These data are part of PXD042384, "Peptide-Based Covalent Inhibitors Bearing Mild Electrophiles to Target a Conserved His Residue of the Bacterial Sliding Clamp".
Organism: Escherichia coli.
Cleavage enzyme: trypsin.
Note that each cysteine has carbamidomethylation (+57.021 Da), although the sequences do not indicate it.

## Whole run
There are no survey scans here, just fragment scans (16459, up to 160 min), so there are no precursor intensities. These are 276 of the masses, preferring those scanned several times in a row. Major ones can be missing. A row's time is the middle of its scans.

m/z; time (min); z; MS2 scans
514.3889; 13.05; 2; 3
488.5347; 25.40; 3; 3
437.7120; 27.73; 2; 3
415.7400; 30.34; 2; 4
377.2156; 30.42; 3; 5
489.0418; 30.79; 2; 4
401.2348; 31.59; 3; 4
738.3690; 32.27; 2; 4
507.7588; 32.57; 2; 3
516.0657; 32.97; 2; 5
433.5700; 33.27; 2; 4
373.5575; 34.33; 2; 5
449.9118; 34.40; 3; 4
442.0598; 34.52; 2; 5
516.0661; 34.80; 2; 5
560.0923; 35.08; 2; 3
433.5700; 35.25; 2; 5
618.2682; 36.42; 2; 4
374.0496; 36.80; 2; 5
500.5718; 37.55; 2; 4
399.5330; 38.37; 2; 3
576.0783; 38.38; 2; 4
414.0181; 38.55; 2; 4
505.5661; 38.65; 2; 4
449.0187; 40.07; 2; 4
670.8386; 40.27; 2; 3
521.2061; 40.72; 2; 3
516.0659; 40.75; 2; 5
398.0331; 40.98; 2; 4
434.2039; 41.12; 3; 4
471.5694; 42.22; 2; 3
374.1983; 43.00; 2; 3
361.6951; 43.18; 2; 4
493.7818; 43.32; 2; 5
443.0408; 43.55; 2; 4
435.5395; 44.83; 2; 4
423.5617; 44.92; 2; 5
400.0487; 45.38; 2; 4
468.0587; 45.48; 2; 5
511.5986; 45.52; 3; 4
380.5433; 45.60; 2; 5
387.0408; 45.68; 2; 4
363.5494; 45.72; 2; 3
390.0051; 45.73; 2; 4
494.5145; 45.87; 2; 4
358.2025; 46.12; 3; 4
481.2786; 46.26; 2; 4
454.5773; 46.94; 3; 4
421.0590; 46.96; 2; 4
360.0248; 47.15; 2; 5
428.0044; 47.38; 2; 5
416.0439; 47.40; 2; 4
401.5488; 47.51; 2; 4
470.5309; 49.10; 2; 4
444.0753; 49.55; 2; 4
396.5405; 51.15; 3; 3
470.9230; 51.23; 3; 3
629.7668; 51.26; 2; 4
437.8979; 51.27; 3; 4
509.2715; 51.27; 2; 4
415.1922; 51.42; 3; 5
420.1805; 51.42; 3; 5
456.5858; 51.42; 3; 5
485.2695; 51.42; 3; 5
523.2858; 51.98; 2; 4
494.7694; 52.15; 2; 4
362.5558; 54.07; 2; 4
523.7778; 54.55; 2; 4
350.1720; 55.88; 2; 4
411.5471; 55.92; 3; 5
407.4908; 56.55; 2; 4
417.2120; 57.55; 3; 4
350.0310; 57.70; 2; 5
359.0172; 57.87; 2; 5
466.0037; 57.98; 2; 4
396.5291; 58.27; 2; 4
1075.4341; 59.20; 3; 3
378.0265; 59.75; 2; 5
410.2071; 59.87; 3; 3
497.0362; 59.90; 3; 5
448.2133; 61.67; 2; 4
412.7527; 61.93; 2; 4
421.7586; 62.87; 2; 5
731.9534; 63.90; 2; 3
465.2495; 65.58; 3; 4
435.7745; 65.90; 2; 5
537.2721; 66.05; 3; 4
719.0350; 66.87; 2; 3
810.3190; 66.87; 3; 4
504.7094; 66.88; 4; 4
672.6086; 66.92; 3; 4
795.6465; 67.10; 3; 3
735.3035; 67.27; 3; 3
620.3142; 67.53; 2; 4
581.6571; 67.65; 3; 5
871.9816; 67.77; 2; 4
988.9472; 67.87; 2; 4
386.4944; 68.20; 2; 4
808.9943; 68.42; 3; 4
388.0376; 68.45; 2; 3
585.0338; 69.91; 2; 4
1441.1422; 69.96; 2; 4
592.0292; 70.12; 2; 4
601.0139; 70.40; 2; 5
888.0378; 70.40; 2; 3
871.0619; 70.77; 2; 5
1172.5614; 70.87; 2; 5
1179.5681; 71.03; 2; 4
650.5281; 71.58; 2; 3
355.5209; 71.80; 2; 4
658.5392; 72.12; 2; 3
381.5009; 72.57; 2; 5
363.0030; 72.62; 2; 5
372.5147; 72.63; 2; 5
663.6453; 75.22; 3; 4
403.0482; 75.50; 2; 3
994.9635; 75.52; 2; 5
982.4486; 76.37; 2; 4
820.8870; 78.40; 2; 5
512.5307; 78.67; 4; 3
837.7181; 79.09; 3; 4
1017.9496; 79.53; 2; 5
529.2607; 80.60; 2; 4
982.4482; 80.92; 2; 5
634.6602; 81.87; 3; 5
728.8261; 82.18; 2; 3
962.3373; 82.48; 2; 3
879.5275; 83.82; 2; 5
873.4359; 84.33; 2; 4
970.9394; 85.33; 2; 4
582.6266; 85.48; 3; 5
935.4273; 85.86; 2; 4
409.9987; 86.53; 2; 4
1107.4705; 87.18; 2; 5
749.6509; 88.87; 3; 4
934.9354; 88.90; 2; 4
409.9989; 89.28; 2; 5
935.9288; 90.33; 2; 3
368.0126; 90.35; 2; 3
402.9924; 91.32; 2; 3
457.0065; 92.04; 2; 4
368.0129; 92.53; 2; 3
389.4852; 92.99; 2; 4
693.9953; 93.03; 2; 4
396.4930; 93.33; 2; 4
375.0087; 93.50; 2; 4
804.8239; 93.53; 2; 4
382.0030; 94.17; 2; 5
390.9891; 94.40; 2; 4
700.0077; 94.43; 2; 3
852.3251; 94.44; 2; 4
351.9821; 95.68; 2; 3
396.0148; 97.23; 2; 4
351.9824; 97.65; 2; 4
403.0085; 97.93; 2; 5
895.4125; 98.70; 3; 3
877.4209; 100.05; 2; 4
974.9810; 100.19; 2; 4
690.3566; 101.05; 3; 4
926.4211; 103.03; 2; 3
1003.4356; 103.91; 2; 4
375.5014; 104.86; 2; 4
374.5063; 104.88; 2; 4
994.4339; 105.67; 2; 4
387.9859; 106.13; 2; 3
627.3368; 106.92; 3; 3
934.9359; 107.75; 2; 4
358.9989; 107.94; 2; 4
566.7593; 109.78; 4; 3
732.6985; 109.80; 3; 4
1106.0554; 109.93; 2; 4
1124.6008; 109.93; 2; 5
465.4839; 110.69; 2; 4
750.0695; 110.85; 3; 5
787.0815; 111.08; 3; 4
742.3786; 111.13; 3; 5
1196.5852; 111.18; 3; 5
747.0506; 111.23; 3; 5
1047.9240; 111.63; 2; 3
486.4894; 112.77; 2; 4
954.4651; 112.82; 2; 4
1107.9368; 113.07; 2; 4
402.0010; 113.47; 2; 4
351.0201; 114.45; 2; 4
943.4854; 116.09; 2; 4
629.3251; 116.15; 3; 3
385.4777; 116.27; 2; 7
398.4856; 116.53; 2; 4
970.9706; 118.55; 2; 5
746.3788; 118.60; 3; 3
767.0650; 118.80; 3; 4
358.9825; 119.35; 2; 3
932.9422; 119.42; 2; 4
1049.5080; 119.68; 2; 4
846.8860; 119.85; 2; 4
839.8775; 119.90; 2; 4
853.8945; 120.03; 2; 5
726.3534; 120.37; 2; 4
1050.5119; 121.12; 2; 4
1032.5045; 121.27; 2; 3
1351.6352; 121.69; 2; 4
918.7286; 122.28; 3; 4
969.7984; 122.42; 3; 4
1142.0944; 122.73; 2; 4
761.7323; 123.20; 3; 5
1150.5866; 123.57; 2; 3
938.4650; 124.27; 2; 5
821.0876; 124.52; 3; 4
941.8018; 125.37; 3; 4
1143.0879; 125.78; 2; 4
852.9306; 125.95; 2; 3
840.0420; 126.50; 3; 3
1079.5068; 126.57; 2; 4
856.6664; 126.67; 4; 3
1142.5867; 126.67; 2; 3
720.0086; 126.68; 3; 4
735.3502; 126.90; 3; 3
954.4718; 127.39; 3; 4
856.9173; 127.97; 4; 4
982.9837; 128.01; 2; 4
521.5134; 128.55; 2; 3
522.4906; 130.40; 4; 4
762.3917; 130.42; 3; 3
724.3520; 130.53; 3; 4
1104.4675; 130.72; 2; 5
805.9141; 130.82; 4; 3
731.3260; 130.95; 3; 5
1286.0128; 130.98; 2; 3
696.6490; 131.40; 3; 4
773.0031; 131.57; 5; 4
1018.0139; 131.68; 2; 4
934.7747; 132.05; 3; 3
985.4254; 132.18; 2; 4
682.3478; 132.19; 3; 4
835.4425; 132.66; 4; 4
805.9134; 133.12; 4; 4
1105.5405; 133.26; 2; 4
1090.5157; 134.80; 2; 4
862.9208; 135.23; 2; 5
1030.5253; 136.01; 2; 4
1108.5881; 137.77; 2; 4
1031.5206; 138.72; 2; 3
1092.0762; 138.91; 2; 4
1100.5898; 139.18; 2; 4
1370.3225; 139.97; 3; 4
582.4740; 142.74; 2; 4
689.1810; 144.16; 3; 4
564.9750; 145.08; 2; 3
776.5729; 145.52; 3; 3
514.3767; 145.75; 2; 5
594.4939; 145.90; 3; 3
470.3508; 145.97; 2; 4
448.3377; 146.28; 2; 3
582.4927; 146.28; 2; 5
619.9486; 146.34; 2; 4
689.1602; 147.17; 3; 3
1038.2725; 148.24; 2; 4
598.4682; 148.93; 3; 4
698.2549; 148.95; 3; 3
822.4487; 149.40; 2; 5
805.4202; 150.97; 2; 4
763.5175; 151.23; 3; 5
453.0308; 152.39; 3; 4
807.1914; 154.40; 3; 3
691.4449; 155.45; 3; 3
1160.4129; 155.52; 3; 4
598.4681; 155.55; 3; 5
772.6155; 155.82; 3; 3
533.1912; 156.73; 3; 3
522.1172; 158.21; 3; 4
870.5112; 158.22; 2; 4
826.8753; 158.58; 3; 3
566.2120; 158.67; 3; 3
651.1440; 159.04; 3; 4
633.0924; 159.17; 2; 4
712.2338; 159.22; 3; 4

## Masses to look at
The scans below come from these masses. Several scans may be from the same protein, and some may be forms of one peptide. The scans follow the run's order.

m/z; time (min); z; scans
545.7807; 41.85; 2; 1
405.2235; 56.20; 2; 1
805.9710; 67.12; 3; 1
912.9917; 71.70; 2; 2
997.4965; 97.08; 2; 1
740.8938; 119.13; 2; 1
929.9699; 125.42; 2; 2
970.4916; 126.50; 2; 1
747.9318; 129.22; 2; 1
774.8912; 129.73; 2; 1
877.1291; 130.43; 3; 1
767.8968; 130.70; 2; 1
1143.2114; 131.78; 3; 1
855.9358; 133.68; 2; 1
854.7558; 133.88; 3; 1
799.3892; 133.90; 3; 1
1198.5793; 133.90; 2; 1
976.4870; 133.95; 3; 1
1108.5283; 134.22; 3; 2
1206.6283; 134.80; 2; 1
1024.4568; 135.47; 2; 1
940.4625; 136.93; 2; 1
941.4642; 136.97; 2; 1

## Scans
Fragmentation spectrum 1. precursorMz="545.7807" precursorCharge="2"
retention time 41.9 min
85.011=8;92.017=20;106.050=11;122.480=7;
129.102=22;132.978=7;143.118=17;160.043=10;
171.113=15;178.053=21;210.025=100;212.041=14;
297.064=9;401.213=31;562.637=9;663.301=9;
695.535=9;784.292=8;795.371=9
Best hit: AVEKFDPER
Reliability: 0.90
Protein: RNA polymerase sigma factor RpoS (rpoS, P13445)
Identified fragments:
- a2, 143.12
- b2, 171.11
- y3, 401.21
- y5, 663.30

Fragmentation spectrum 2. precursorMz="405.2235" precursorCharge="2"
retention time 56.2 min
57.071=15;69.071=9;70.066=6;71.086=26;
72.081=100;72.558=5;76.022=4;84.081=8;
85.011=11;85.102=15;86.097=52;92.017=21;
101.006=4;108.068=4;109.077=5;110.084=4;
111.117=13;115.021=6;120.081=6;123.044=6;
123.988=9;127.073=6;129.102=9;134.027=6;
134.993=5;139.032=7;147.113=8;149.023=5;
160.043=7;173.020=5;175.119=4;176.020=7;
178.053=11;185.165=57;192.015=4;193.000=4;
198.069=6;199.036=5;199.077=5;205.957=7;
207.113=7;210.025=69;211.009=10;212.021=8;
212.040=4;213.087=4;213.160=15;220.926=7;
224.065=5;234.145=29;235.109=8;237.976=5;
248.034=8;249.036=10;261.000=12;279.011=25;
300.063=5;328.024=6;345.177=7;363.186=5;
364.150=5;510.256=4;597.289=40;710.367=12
Best hit: VLSFESK
Reliability: 0.99
Protein: Ribose import ATP-binding protein RbsA 1 (rbsA1, Q8XAW7) (or a close relative)
Identified fragments:
- Imm-V, 72.08
- Imm-K-NH3, 84.08
- Imm-L/I, 86.10
- Imm-F, 120.08
- y1-H2O, 129.10
- y1, 147.11
- a2, 185.17
- internal SF-CO, 207.11
- b2, 213.16
- y2, 234.15
- internal SF, 235.11
- y3-H2O, 345.18
- y3, 363.19
- internal SFE, 364.15
- y4, 510.26
- y5, 597.29
- y6, 710.37

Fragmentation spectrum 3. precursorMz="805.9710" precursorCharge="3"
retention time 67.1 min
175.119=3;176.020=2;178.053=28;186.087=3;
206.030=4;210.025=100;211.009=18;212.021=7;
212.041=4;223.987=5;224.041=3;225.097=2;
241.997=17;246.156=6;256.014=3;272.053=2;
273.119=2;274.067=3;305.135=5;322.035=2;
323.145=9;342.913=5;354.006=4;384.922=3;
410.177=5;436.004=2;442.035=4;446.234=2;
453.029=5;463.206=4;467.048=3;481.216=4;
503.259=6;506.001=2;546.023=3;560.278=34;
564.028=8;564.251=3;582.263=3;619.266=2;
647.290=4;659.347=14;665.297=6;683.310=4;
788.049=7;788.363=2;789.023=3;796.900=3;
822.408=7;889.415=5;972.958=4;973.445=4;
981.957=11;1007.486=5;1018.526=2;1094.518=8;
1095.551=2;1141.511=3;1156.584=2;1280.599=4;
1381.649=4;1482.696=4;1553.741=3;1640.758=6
Best hit: none found

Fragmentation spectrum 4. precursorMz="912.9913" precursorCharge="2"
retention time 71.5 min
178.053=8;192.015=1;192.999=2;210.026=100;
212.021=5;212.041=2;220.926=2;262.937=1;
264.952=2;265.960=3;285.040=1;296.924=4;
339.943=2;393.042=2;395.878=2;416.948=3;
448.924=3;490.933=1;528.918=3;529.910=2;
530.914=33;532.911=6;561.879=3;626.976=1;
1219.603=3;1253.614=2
Best hit: not identified

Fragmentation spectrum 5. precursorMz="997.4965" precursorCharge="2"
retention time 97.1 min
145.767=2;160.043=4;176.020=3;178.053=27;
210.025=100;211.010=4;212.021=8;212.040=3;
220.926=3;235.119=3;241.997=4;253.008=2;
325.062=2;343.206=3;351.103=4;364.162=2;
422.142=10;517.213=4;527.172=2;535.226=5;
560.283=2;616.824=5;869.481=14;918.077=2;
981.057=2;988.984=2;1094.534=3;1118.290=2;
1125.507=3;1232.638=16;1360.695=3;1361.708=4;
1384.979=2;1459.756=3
Best hit: unassigned

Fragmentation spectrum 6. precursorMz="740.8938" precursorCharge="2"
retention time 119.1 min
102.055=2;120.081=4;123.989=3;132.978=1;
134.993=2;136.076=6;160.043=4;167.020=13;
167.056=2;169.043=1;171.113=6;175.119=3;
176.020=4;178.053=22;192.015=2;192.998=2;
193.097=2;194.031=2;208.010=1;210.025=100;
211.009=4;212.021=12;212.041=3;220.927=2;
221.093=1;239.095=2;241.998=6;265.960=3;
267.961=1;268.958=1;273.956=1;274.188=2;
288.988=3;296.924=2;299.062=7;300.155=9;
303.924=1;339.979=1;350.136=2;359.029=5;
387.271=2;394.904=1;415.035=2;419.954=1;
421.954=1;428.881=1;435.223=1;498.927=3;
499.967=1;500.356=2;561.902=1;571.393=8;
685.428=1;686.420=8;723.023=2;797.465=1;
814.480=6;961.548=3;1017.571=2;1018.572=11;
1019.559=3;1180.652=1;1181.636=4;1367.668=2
Best hit: unidentified
Several fragments fit a peptide of similar m/z: LGEYGFQNALIVR (2+, m/z 740.40): b2 171.11, y1 175.12, y2 274.19, b3 300.16, y3 387.27, y4 500.36, y5 571.39, y10 1180.65

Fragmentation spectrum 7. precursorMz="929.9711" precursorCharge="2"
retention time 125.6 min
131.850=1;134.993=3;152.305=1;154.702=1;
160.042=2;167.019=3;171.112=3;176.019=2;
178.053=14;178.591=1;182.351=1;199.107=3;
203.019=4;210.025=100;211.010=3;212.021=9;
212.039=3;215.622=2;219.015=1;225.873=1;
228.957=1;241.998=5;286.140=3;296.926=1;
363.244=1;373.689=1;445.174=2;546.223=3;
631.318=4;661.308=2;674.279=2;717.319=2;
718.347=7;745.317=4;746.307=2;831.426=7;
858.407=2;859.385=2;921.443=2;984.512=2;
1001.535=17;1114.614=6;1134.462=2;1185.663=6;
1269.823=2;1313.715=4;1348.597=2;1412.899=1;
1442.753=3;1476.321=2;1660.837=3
Best hit: TPSMEQAIGLLSGGNQQK
Reliability: 0.99
Protein: Ribose import ATP-binding protein RbsA 1 (rbsA1, Q8XAW7) (or a close relative)
Identified fragments:
- a2, 171.11
- b2, 199.11
- b3, 286.14
- internal PSME, 445.17
- b5, 546.22
- y6, 631.32
- b6, 674.28
- a7, 717.32
- y7, 718.35
- b7, 745.32
- y8, 831.43
- b8, 858.41
- parent-NH3 2+, 921.44
- y10-NH3, 984.51
- y10, 1001.54
- y11, 1114.61
- y12, 1185.66
- y13, 1313.72
- y14, 1442.75
- y16, 1660.84

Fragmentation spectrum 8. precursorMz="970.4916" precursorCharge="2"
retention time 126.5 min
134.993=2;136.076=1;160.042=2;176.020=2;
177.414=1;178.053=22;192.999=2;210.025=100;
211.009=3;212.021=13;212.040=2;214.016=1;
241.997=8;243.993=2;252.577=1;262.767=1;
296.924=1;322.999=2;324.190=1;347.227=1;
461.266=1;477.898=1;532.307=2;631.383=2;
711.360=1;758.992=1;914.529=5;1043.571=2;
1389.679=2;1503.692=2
Best hit: [-17.0265]-QIVLNCGEEPSVVANTVK
Reliability: 0.90
Protein: Chaperonin GroEL (groEL, P0A6F7)
Identified fragments:
- b3, 324.19
- y3, 347.23
- y4, 461.27
- y5, 532.31
- y6, 631.38
- b6, 711.36
- y9, 914.53
- y10, 1043.57
- y13, 1389.68
- y14, 1503.69

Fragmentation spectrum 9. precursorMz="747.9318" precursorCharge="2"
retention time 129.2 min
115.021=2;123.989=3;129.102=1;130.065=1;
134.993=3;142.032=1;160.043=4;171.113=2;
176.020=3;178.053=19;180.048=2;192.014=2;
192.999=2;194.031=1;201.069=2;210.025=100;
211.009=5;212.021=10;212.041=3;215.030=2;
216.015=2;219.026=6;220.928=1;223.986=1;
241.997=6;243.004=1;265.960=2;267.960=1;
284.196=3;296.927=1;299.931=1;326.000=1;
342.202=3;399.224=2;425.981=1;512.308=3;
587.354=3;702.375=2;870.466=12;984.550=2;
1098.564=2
Best hit: VALLDIPAN[+0.9840]GEIIR
Reliability: 0.80
Protein: Galactarate dehydratase (L-threo-forming) (garD, P39829), if the peptide is right
Identified fragments:
- b2, 171.11
- b3, 284.20
- b5, 512.31
- y5, 587.35
- y6, 702.38
- y8, 870.47
- y10, 1098.56

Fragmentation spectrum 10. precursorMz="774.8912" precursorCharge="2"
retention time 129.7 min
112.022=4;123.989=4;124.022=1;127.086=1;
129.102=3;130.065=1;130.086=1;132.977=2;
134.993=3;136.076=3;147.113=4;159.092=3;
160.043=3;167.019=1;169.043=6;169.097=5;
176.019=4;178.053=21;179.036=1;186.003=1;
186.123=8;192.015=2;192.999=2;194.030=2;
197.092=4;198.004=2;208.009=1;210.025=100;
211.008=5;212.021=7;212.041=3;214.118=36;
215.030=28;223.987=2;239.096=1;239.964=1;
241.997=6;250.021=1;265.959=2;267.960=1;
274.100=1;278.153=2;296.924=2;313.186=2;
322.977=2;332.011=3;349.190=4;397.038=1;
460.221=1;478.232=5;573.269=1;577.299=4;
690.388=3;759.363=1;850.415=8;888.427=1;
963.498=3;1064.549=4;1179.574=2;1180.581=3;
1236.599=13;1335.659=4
Best hit: VNVGDTLCIVEAMK
Reliability: 0.99
Protein: Biotin carboxyl carrier protein of acetyl-CoA carboxylase (accB, P0ABE0)
Identified fragments:
- y1-H2O, 129.10
- y1-NH3, 130.09
- y1, 147.11
- a2, 186.12
- b2-NH3, 197.09
- b2, 214.12
- y2, 278.15
- b3, 313.19
- y3, 349.19
- y4-H2O, 460.22
- y4, 478.23
- y5, 577.30
- y6, 690.39
- y7, 850.42
- y8, 963.50
- y9, 1064.55
- y10, 1179.57
- y11, 1236.60
- y12, 1335.66

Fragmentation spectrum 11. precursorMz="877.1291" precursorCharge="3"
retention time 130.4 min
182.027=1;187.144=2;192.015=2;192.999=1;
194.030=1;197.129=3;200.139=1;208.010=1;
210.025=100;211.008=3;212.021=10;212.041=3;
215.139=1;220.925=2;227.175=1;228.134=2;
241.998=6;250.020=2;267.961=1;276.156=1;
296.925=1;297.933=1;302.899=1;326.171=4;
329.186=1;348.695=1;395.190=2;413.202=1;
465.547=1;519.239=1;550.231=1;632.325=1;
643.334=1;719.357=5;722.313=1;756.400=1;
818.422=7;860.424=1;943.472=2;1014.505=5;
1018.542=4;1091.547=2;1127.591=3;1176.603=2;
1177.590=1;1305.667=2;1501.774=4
Best hit: LLTGTDDVQAIPVESASIVSLQDEK as its M+1 isotope
Reliability: 0.99
Protein: Galactarate dehydratase (L-threo-forming) (garD, P39829)
Identified fragments:
- b2, 227.18
- y2, 276.16
- y4, 519.24
- y5, 632.33
- y6, 719.36
- y7, 818.42
- b9, 943.47
- b10, 1014.51
- y9, 1018.54
- b11, 1127.59
- y11, 1176.60
- y12, 1305.67
- y14, 1501.77

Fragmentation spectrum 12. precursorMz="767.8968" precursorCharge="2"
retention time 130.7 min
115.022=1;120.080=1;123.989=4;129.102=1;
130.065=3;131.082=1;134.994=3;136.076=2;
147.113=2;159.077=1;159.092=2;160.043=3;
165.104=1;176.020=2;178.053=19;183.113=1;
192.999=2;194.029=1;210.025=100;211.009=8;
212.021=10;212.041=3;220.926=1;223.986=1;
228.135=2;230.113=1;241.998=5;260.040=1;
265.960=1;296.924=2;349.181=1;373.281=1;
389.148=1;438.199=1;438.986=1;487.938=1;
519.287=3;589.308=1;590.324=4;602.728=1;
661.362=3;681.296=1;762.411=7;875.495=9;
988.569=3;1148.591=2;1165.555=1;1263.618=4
Best hit: SAIDCIITAAGLSSR
Reliability: 0.99
Protein: Molybdenum cofactor cytidylyltransferase (mocA, Q46810)
Identified fragments:
- a2, 131.08
- b2, 159.08
- y3, 349.18
- y5, 519.29
- y6, 590.32
- y7, 661.36
- y8, 762.41
- y9, 875.50
- y10, 988.57
- y11, 1148.59
- y12, 1263.62

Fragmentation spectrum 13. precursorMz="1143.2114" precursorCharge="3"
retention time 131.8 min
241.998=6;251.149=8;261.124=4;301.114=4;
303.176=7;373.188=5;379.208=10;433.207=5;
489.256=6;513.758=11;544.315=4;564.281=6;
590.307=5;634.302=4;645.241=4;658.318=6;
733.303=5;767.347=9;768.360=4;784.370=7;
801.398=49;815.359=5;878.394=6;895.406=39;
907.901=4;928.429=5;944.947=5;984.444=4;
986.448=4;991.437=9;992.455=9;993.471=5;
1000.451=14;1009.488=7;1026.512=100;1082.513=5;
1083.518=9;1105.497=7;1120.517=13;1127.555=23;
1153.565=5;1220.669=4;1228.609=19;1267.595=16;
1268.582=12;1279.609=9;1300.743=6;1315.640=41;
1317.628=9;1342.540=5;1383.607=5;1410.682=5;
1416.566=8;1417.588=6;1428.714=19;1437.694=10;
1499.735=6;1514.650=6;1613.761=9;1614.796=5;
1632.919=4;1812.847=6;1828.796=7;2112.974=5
Best hit: LHQWSDQPQFGLDFDNALSTTPQPNTWQR
Reliability: 0.99
Protein: Probable ketoamine kinase YniA (yniA, P77739)
Identified fragments:
- b2, 251.15
- internal DNA, 301.11
- y2, 303.18
- internal PQF, 373.19
- b3, 379.21
- internal FGLD, 433.21
- y3, 489.26
- y8 2+, 513.76
- y9 2+, 564.28
- y4, 590.31
- b10 2+, 634.30
- y11 2+, 658.32
- b6, 767.35
- b13-NH3 2+, 768.36
- y6-NH3, 784.37
- y6, 801.40
- b7, 895.41
- b15 2+, 907.90
- b17-H2O 2+, 991.44
- b8, 992.46
- b17 2+, 1000.45
- y8-NH3, 1009.49
- y8, 1026.51
- b9, 1120.52
- y9, 1127.56
- y10, 1228.61
- b10, 1267.60
- y11, 1315.64
- y12, 1428.71
- b12, 1437.69
- b18, 2112.97

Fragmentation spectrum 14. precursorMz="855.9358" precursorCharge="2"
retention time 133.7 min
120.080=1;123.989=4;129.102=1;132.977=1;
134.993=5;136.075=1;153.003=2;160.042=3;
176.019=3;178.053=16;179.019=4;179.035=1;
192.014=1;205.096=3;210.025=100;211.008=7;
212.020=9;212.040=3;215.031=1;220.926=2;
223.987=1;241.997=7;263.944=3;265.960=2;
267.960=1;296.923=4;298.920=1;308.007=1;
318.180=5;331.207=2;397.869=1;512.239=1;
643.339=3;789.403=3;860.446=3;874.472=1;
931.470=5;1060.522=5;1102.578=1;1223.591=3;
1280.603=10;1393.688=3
Best hit: FGLLGYEAATLEDVGR
Reliability: 0.99
Protein: RNA polymerase sigma factor RpoS (rpoS, P13445)
Identified fragments:
- Imm-F, 120.08
- Imm-Y, 136.08
- b2, 205.10
- b3, 318.18
- y3, 331.21
- y7, 789.40
- y8, 860.45
- y9, 931.47
- y10, 1060.52
- y11, 1223.59
- y12, 1280.60
- y13, 1393.69

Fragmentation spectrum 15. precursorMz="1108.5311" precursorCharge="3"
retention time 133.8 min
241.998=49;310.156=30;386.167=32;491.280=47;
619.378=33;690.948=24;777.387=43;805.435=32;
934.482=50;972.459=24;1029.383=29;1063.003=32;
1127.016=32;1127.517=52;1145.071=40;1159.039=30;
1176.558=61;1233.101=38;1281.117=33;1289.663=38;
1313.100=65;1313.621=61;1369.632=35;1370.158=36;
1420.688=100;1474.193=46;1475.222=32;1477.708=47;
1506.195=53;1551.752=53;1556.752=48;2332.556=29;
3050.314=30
Best hit: VNVGDTLCIVEAM[+15.9949]K[+226.0776]MMNQIEADKSGTVK
Reliability: 0.80
Protein: Biotin carboxyl carrier protein of acetyl-CoA carboxylase (accB, P0ABE0), if the peptide is right
Identified fragments:
- internal NVGD, 386.17
- y5, 491.28
- y6, 619.38
- y8, 805.44
- y9, 934.48
- b9, 972.46
- y18 2+, 1127.02
- y18 2+ iso1, 1127.52
- y19 2+, 1176.56
- y20 2+, 1233.10
- y21-CH4SO 2+, 1281.12
- y12, 1289.66
- y21 2+, 1313.10
- y22 2+, 1369.63
- y13, 1420.69
- y25-CH4SO 2+, 1474.19
- y24 2+, 1477.71
- y25 2+, 1506.20
- y14, 1551.75

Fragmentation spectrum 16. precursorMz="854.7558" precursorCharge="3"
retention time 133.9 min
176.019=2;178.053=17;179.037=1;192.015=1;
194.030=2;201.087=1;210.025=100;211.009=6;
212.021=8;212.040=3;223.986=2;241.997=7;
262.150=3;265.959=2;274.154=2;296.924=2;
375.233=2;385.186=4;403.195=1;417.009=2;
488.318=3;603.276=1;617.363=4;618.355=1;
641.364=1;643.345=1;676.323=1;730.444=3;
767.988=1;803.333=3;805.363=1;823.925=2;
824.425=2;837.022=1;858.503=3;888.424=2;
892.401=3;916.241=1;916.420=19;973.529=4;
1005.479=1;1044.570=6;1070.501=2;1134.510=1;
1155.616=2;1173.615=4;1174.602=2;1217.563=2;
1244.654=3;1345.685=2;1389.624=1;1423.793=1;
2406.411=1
Best hit: CDERELLPGFTAEADQLELLSR
Reliability: 0.99
Protein: Probable ketoamine kinase YniA (yniA, P77739)
Identified fragments:
- y2, 262.15
- y3, 375.23
- internal PGFT, 403.20
- y4, 488.32
- internal PGFTAE, 603.28
- y5, 617.36
- y6, 730.44
- b6, 803.33
- y15 2+, 823.93
- y15 2+ iso1, 824.43
- y7, 858.50
- a7, 888.42
- b7, 916.42
- y8, 973.53
- y9, 1044.57
- b9, 1070.50
- y10-H2O, 1155.62
- y10, 1173.62
- b10, 1217.56
- y11, 1244.65
- y12, 1345.69
- b12, 1389.62

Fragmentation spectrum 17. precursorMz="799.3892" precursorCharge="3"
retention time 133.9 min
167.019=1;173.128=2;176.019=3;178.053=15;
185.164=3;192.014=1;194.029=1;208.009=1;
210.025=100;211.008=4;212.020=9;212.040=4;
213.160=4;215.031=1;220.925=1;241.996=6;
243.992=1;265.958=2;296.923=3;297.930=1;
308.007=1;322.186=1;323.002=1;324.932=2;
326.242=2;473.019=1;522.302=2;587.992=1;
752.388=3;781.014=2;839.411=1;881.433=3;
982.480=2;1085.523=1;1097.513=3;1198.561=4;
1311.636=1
Best hit: VIIMDEPTDALTDTETESLFR
Reliability: 0.99
Protein: Ribose import ATP-binding protein RbsA 1 (rbsA1, Q8XAW7) (or a close relative)
Identified fragments:
- a2, 185.16
- b2, 213.16
- y2, 322.19
- b3, 326.24
- y4, 522.30
- y6, 752.39
- y15-H2O 2+, 839.41
- y7, 881.43
- y8, 982.48
- b10, 1085.52
- y9, 1097.51
- y10, 1198.56
- y11, 1311.64

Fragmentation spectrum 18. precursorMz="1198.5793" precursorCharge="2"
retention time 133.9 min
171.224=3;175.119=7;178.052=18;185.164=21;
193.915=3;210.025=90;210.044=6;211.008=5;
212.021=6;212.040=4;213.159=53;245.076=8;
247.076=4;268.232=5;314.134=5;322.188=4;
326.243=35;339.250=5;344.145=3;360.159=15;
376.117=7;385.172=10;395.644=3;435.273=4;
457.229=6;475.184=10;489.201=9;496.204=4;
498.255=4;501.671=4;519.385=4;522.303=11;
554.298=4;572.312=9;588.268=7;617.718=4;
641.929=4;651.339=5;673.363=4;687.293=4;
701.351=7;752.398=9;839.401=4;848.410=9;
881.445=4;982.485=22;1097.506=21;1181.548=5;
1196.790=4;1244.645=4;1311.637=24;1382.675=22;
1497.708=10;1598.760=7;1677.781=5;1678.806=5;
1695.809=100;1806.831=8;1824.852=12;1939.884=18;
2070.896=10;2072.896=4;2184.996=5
The same neutral mass as scan 17, at another charge and at about the same time. Shared peaks include that scan's b3, y2, y4, y6, y7, y8, y9 and y11.
Best hit: VIIMDEPTDALTDTETESLFR
Reliability: 0.99
Protein: Ribose import ATP-binding protein RbsA 1 (rbsA1, Q8XAW7) (or a close relative)
Identified fragments:
- y1, 175.12
- a2, 185.16
- b2, 213.16
- internal DE, 245.08
- internal MD, 247.08
- internal PTD, 314.13
- y2, 322.19
- b3, 326.24
- internal IMD, 360.16
- internal MDE, 376.12
- internal PTDA, 385.17
- y3, 435.27
- internal IMDE, 489.20
- internal PTDAL, 498.26
- y4, 522.30
- b5-H2O, 554.30
- b5, 572.31
- y5, 651.34
- a6, 673.36
- b6, 701.35
- y6, 752.40
- y15-H2O 2+, 839.40
- y15 2+, 848.41
- y7, 881.45
- y8, 982.49
- y9, 1097.51
- y10-NH3, 1181.55
- y11, 1311.64
- y12, 1382.68
- y13, 1497.71
- y14, 1598.76
- y15-H2O, 1677.78
- y15-NH3, 1678.81
- y15, 1695.81
- y16-H2O, 1806.83
- y16, 1824.85
- y17, 1939.88
- y18, 2070.90

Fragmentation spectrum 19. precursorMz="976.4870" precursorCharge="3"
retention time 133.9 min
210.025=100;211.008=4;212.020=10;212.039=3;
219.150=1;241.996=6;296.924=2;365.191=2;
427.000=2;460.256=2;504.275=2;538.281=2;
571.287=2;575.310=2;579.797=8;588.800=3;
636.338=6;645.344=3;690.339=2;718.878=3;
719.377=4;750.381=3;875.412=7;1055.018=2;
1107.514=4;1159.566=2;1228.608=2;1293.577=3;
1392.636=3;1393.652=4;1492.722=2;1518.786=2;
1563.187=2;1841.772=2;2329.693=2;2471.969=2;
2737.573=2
Best hit: QVHASINPVETLFVVDAMTGQDAANTAK
Reliability: 0.99
Protein: Signal recognition particle protein (ffh, P0AGD9)
Identified fragments:
- b3, 365.19
- y5, 504.28
- b10 2+, 538.28
- y6, 575.31
- b11-H2O 2+, 579.80
- b11 2+, 588.80
- b6, 636.34
- b12 2+, 645.34
- y7, 690.34
- b13 2+, 718.88
- b13 2+ iso1, 719.38
- b7, 750.38
- y9, 875.41
- y11, 1107.51
- b11-NH3, 1159.57
- y13, 1293.58
- y14, 1392.64
- b14-NH3, 1518.79

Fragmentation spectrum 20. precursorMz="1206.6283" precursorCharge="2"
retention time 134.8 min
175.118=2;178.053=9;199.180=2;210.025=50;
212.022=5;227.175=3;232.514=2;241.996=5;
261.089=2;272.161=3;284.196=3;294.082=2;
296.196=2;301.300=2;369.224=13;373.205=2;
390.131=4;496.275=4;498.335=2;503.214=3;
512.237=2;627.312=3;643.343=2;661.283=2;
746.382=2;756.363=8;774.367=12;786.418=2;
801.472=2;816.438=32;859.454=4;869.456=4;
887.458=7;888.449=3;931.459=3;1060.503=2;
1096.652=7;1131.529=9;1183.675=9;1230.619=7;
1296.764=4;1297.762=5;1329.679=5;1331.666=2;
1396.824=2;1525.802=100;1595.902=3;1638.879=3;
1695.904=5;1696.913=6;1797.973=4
Best hit: LLMEETGIPVVVAEDPLTCVAR
Reliability: 0.99
Protein: Cell shape-determining protein MreB (mreB, P0A9X4)
Identified fragments:
- y1, 175.12
- a2, 199.18
- b2, 227.18
- internal ME, 261.09
- internal TGI, 272.16
- internal PVV, 296.20
- internal MEE, 390.13
- internal LMEE, 503.21
- b7-H2O, 756.36
- b7, 774.37
- y7, 816.44
- a8, 859.45
- b8, 887.46
- y8, 931.46
- y9, 1060.50
- y10, 1131.53
- y11, 1230.62
- y12, 1329.68
- y14, 1525.80
- y15, 1638.88
- y16, 1695.90
- y16 iso1, 1696.91

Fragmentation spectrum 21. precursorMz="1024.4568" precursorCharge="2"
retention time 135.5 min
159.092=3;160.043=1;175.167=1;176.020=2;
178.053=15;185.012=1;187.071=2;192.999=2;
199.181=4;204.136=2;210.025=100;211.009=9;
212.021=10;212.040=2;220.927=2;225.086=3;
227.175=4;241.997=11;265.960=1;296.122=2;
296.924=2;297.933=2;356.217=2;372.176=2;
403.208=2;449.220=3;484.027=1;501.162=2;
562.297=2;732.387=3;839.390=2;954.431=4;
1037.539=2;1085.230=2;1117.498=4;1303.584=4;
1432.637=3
Best hit: LLEEMEWYDNYLNMGK
Reliability: 0.99
Protein: Galactarate dehydratase (L-threo-forming) (garD, P39829)
Identified fragments:
- Imm-W, 159.09
- a2, 199.18
- y2, 204.14
- b2, 227.18
- b3, 356.22
- y4, 449.22
- y5, 562.30
- y8, 954.43
- y9, 1117.50
- y10, 1303.58
- y11, 1432.64

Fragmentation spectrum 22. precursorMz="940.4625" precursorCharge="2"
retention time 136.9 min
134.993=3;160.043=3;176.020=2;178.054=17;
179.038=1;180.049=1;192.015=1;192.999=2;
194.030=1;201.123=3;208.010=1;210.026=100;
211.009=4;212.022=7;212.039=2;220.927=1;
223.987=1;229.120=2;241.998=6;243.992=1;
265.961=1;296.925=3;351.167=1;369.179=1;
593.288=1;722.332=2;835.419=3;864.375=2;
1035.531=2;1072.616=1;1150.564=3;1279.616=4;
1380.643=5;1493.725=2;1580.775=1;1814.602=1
Best hit: EVASLTEDSLIEMMVGR
Reliability: 0.99
Protein: Ribose import ATP-binding protein RbsA 1 (rbsA1, Q8XAW7) (or a close relative)
Identified fragments:
- a2, 201.12
- b2, 229.12
- b4-H2O, 369.18
- y5, 593.29
- y6, 722.33
- y7, 835.42
- y9, 1035.53
- y10, 1150.56
- y11, 1279.62
- y12, 1380.64
- y13, 1493.73
- y14, 1580.78

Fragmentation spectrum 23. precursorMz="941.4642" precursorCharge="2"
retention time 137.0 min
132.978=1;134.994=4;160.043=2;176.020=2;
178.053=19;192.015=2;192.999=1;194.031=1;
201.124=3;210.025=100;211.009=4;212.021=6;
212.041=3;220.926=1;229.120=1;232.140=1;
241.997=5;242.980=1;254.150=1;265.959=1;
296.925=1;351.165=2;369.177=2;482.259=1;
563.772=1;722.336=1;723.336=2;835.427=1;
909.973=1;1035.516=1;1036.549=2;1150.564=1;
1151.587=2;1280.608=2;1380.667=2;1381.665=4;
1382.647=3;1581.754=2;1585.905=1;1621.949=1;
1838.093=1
Best hit: EVASLTEDSLIEMMVGR as its M+2 isotope
Reliability: 0.90
Protein: Ribose import ATP-binding protein RbsA 1 (rbsA1, Q8XAW7) (or a close relative)
Identified fragments:
- a2, 201.12
- b2, 229.12
- y2, 232.14
- b4-H2O, 369.18
- b5-H2O, 482.26
- y6, 722.34
- y6 iso1, 723.34
- y7, 835.43
- y9, 1035.52
- y10, 1150.56
- y12, 1380.67
- y12 iso1, 1381.67

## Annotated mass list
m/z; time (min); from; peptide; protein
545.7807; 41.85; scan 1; AVEKFDPER; rpoS
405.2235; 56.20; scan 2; VLSFESK; rbsA1 (or a close relative)
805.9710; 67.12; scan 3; no label; -
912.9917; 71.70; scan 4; no label; -
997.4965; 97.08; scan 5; no label; -
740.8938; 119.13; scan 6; no label; -
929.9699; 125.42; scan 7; TPSMEQAIGLLSGGNQQK; rbsA1 (or a close relative)
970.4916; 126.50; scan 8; [-17.0265]-QIVLNCGEEPSVVANTVK; groEL
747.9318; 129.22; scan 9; VALLDIPAN[+0.9840]GEIIR (uncertain); garD, if the peptide is right
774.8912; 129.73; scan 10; VNVGDTLCIVEAMK; accB
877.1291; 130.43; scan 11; LLTGTDDVQAIPVESASIVSLQDEK as its M+1 isotope; garD
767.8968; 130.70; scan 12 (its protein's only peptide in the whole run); SAIDCIITAAGLSSR; mocA (rests on one peptide)
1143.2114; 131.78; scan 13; LHQWSDQPQFGLDFDNALSTTPQPNTWQR; yniA
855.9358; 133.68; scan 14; FGLLGYEAATLEDVGR; rpoS
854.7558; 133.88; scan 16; CDERELLPGFTAEADQLELLSR; yniA
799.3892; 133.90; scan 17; VIIMDEPTDALTDTETESLFR; rbsA1 (or a close relative)
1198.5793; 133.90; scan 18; VIIMDEPTDALTDTETESLFR; rbsA1 (or a close relative)
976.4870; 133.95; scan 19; QVHASINPVETLFVVDAMTGQDAANTAK; ffh
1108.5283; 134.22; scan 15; VNVGDTLCIVEAM[+15.9949]K[+226.0776]MMNQIEADKSGTVK (uncertain); accB, if the peptide is right
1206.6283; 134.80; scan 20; LLMEETGIPVVVAEDPLTCVAR; mreB
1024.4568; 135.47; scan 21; LLEEMEWYDNYLNMGK; garD
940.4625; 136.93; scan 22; EVASLTEDSLIEMMVGR; rbsA1 (or a close relative)
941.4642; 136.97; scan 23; EVASLTEDSLIEMMVGR as its M+2 isotope; rbsA1 (or a close relative)

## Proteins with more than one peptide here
- Scans 1 and 14: 2 peptides of RNA polymerase sigma factor RpoS (rpoS, P13445). These scans cover residues 130-138 and 278-293 of its 330 residues.
- Scans 2, 7, 17, 18, 22 and 23: 4 peptides of Ribose import ATP-binding protein RbsA 1 (rbsA1, Q8XAW7). These scans cover residues 155-182, 224-240 and 386-403 of its 501 residues. Each could also come from a close relative.
- Scans 11 and 21: 2 peptides of Galactarate dehydratase (L-threo-forming) (garD, P39829). These scans cover residues 223-247 and 345-360 of its 523 residues. Scan 9 may belong here too.
- Scans 13 and 16: 2 peptides of Probable ketoamine kinase YniA (yniA, P77739). These scans cover residues 46-67 and 113-141 of its 286 residues.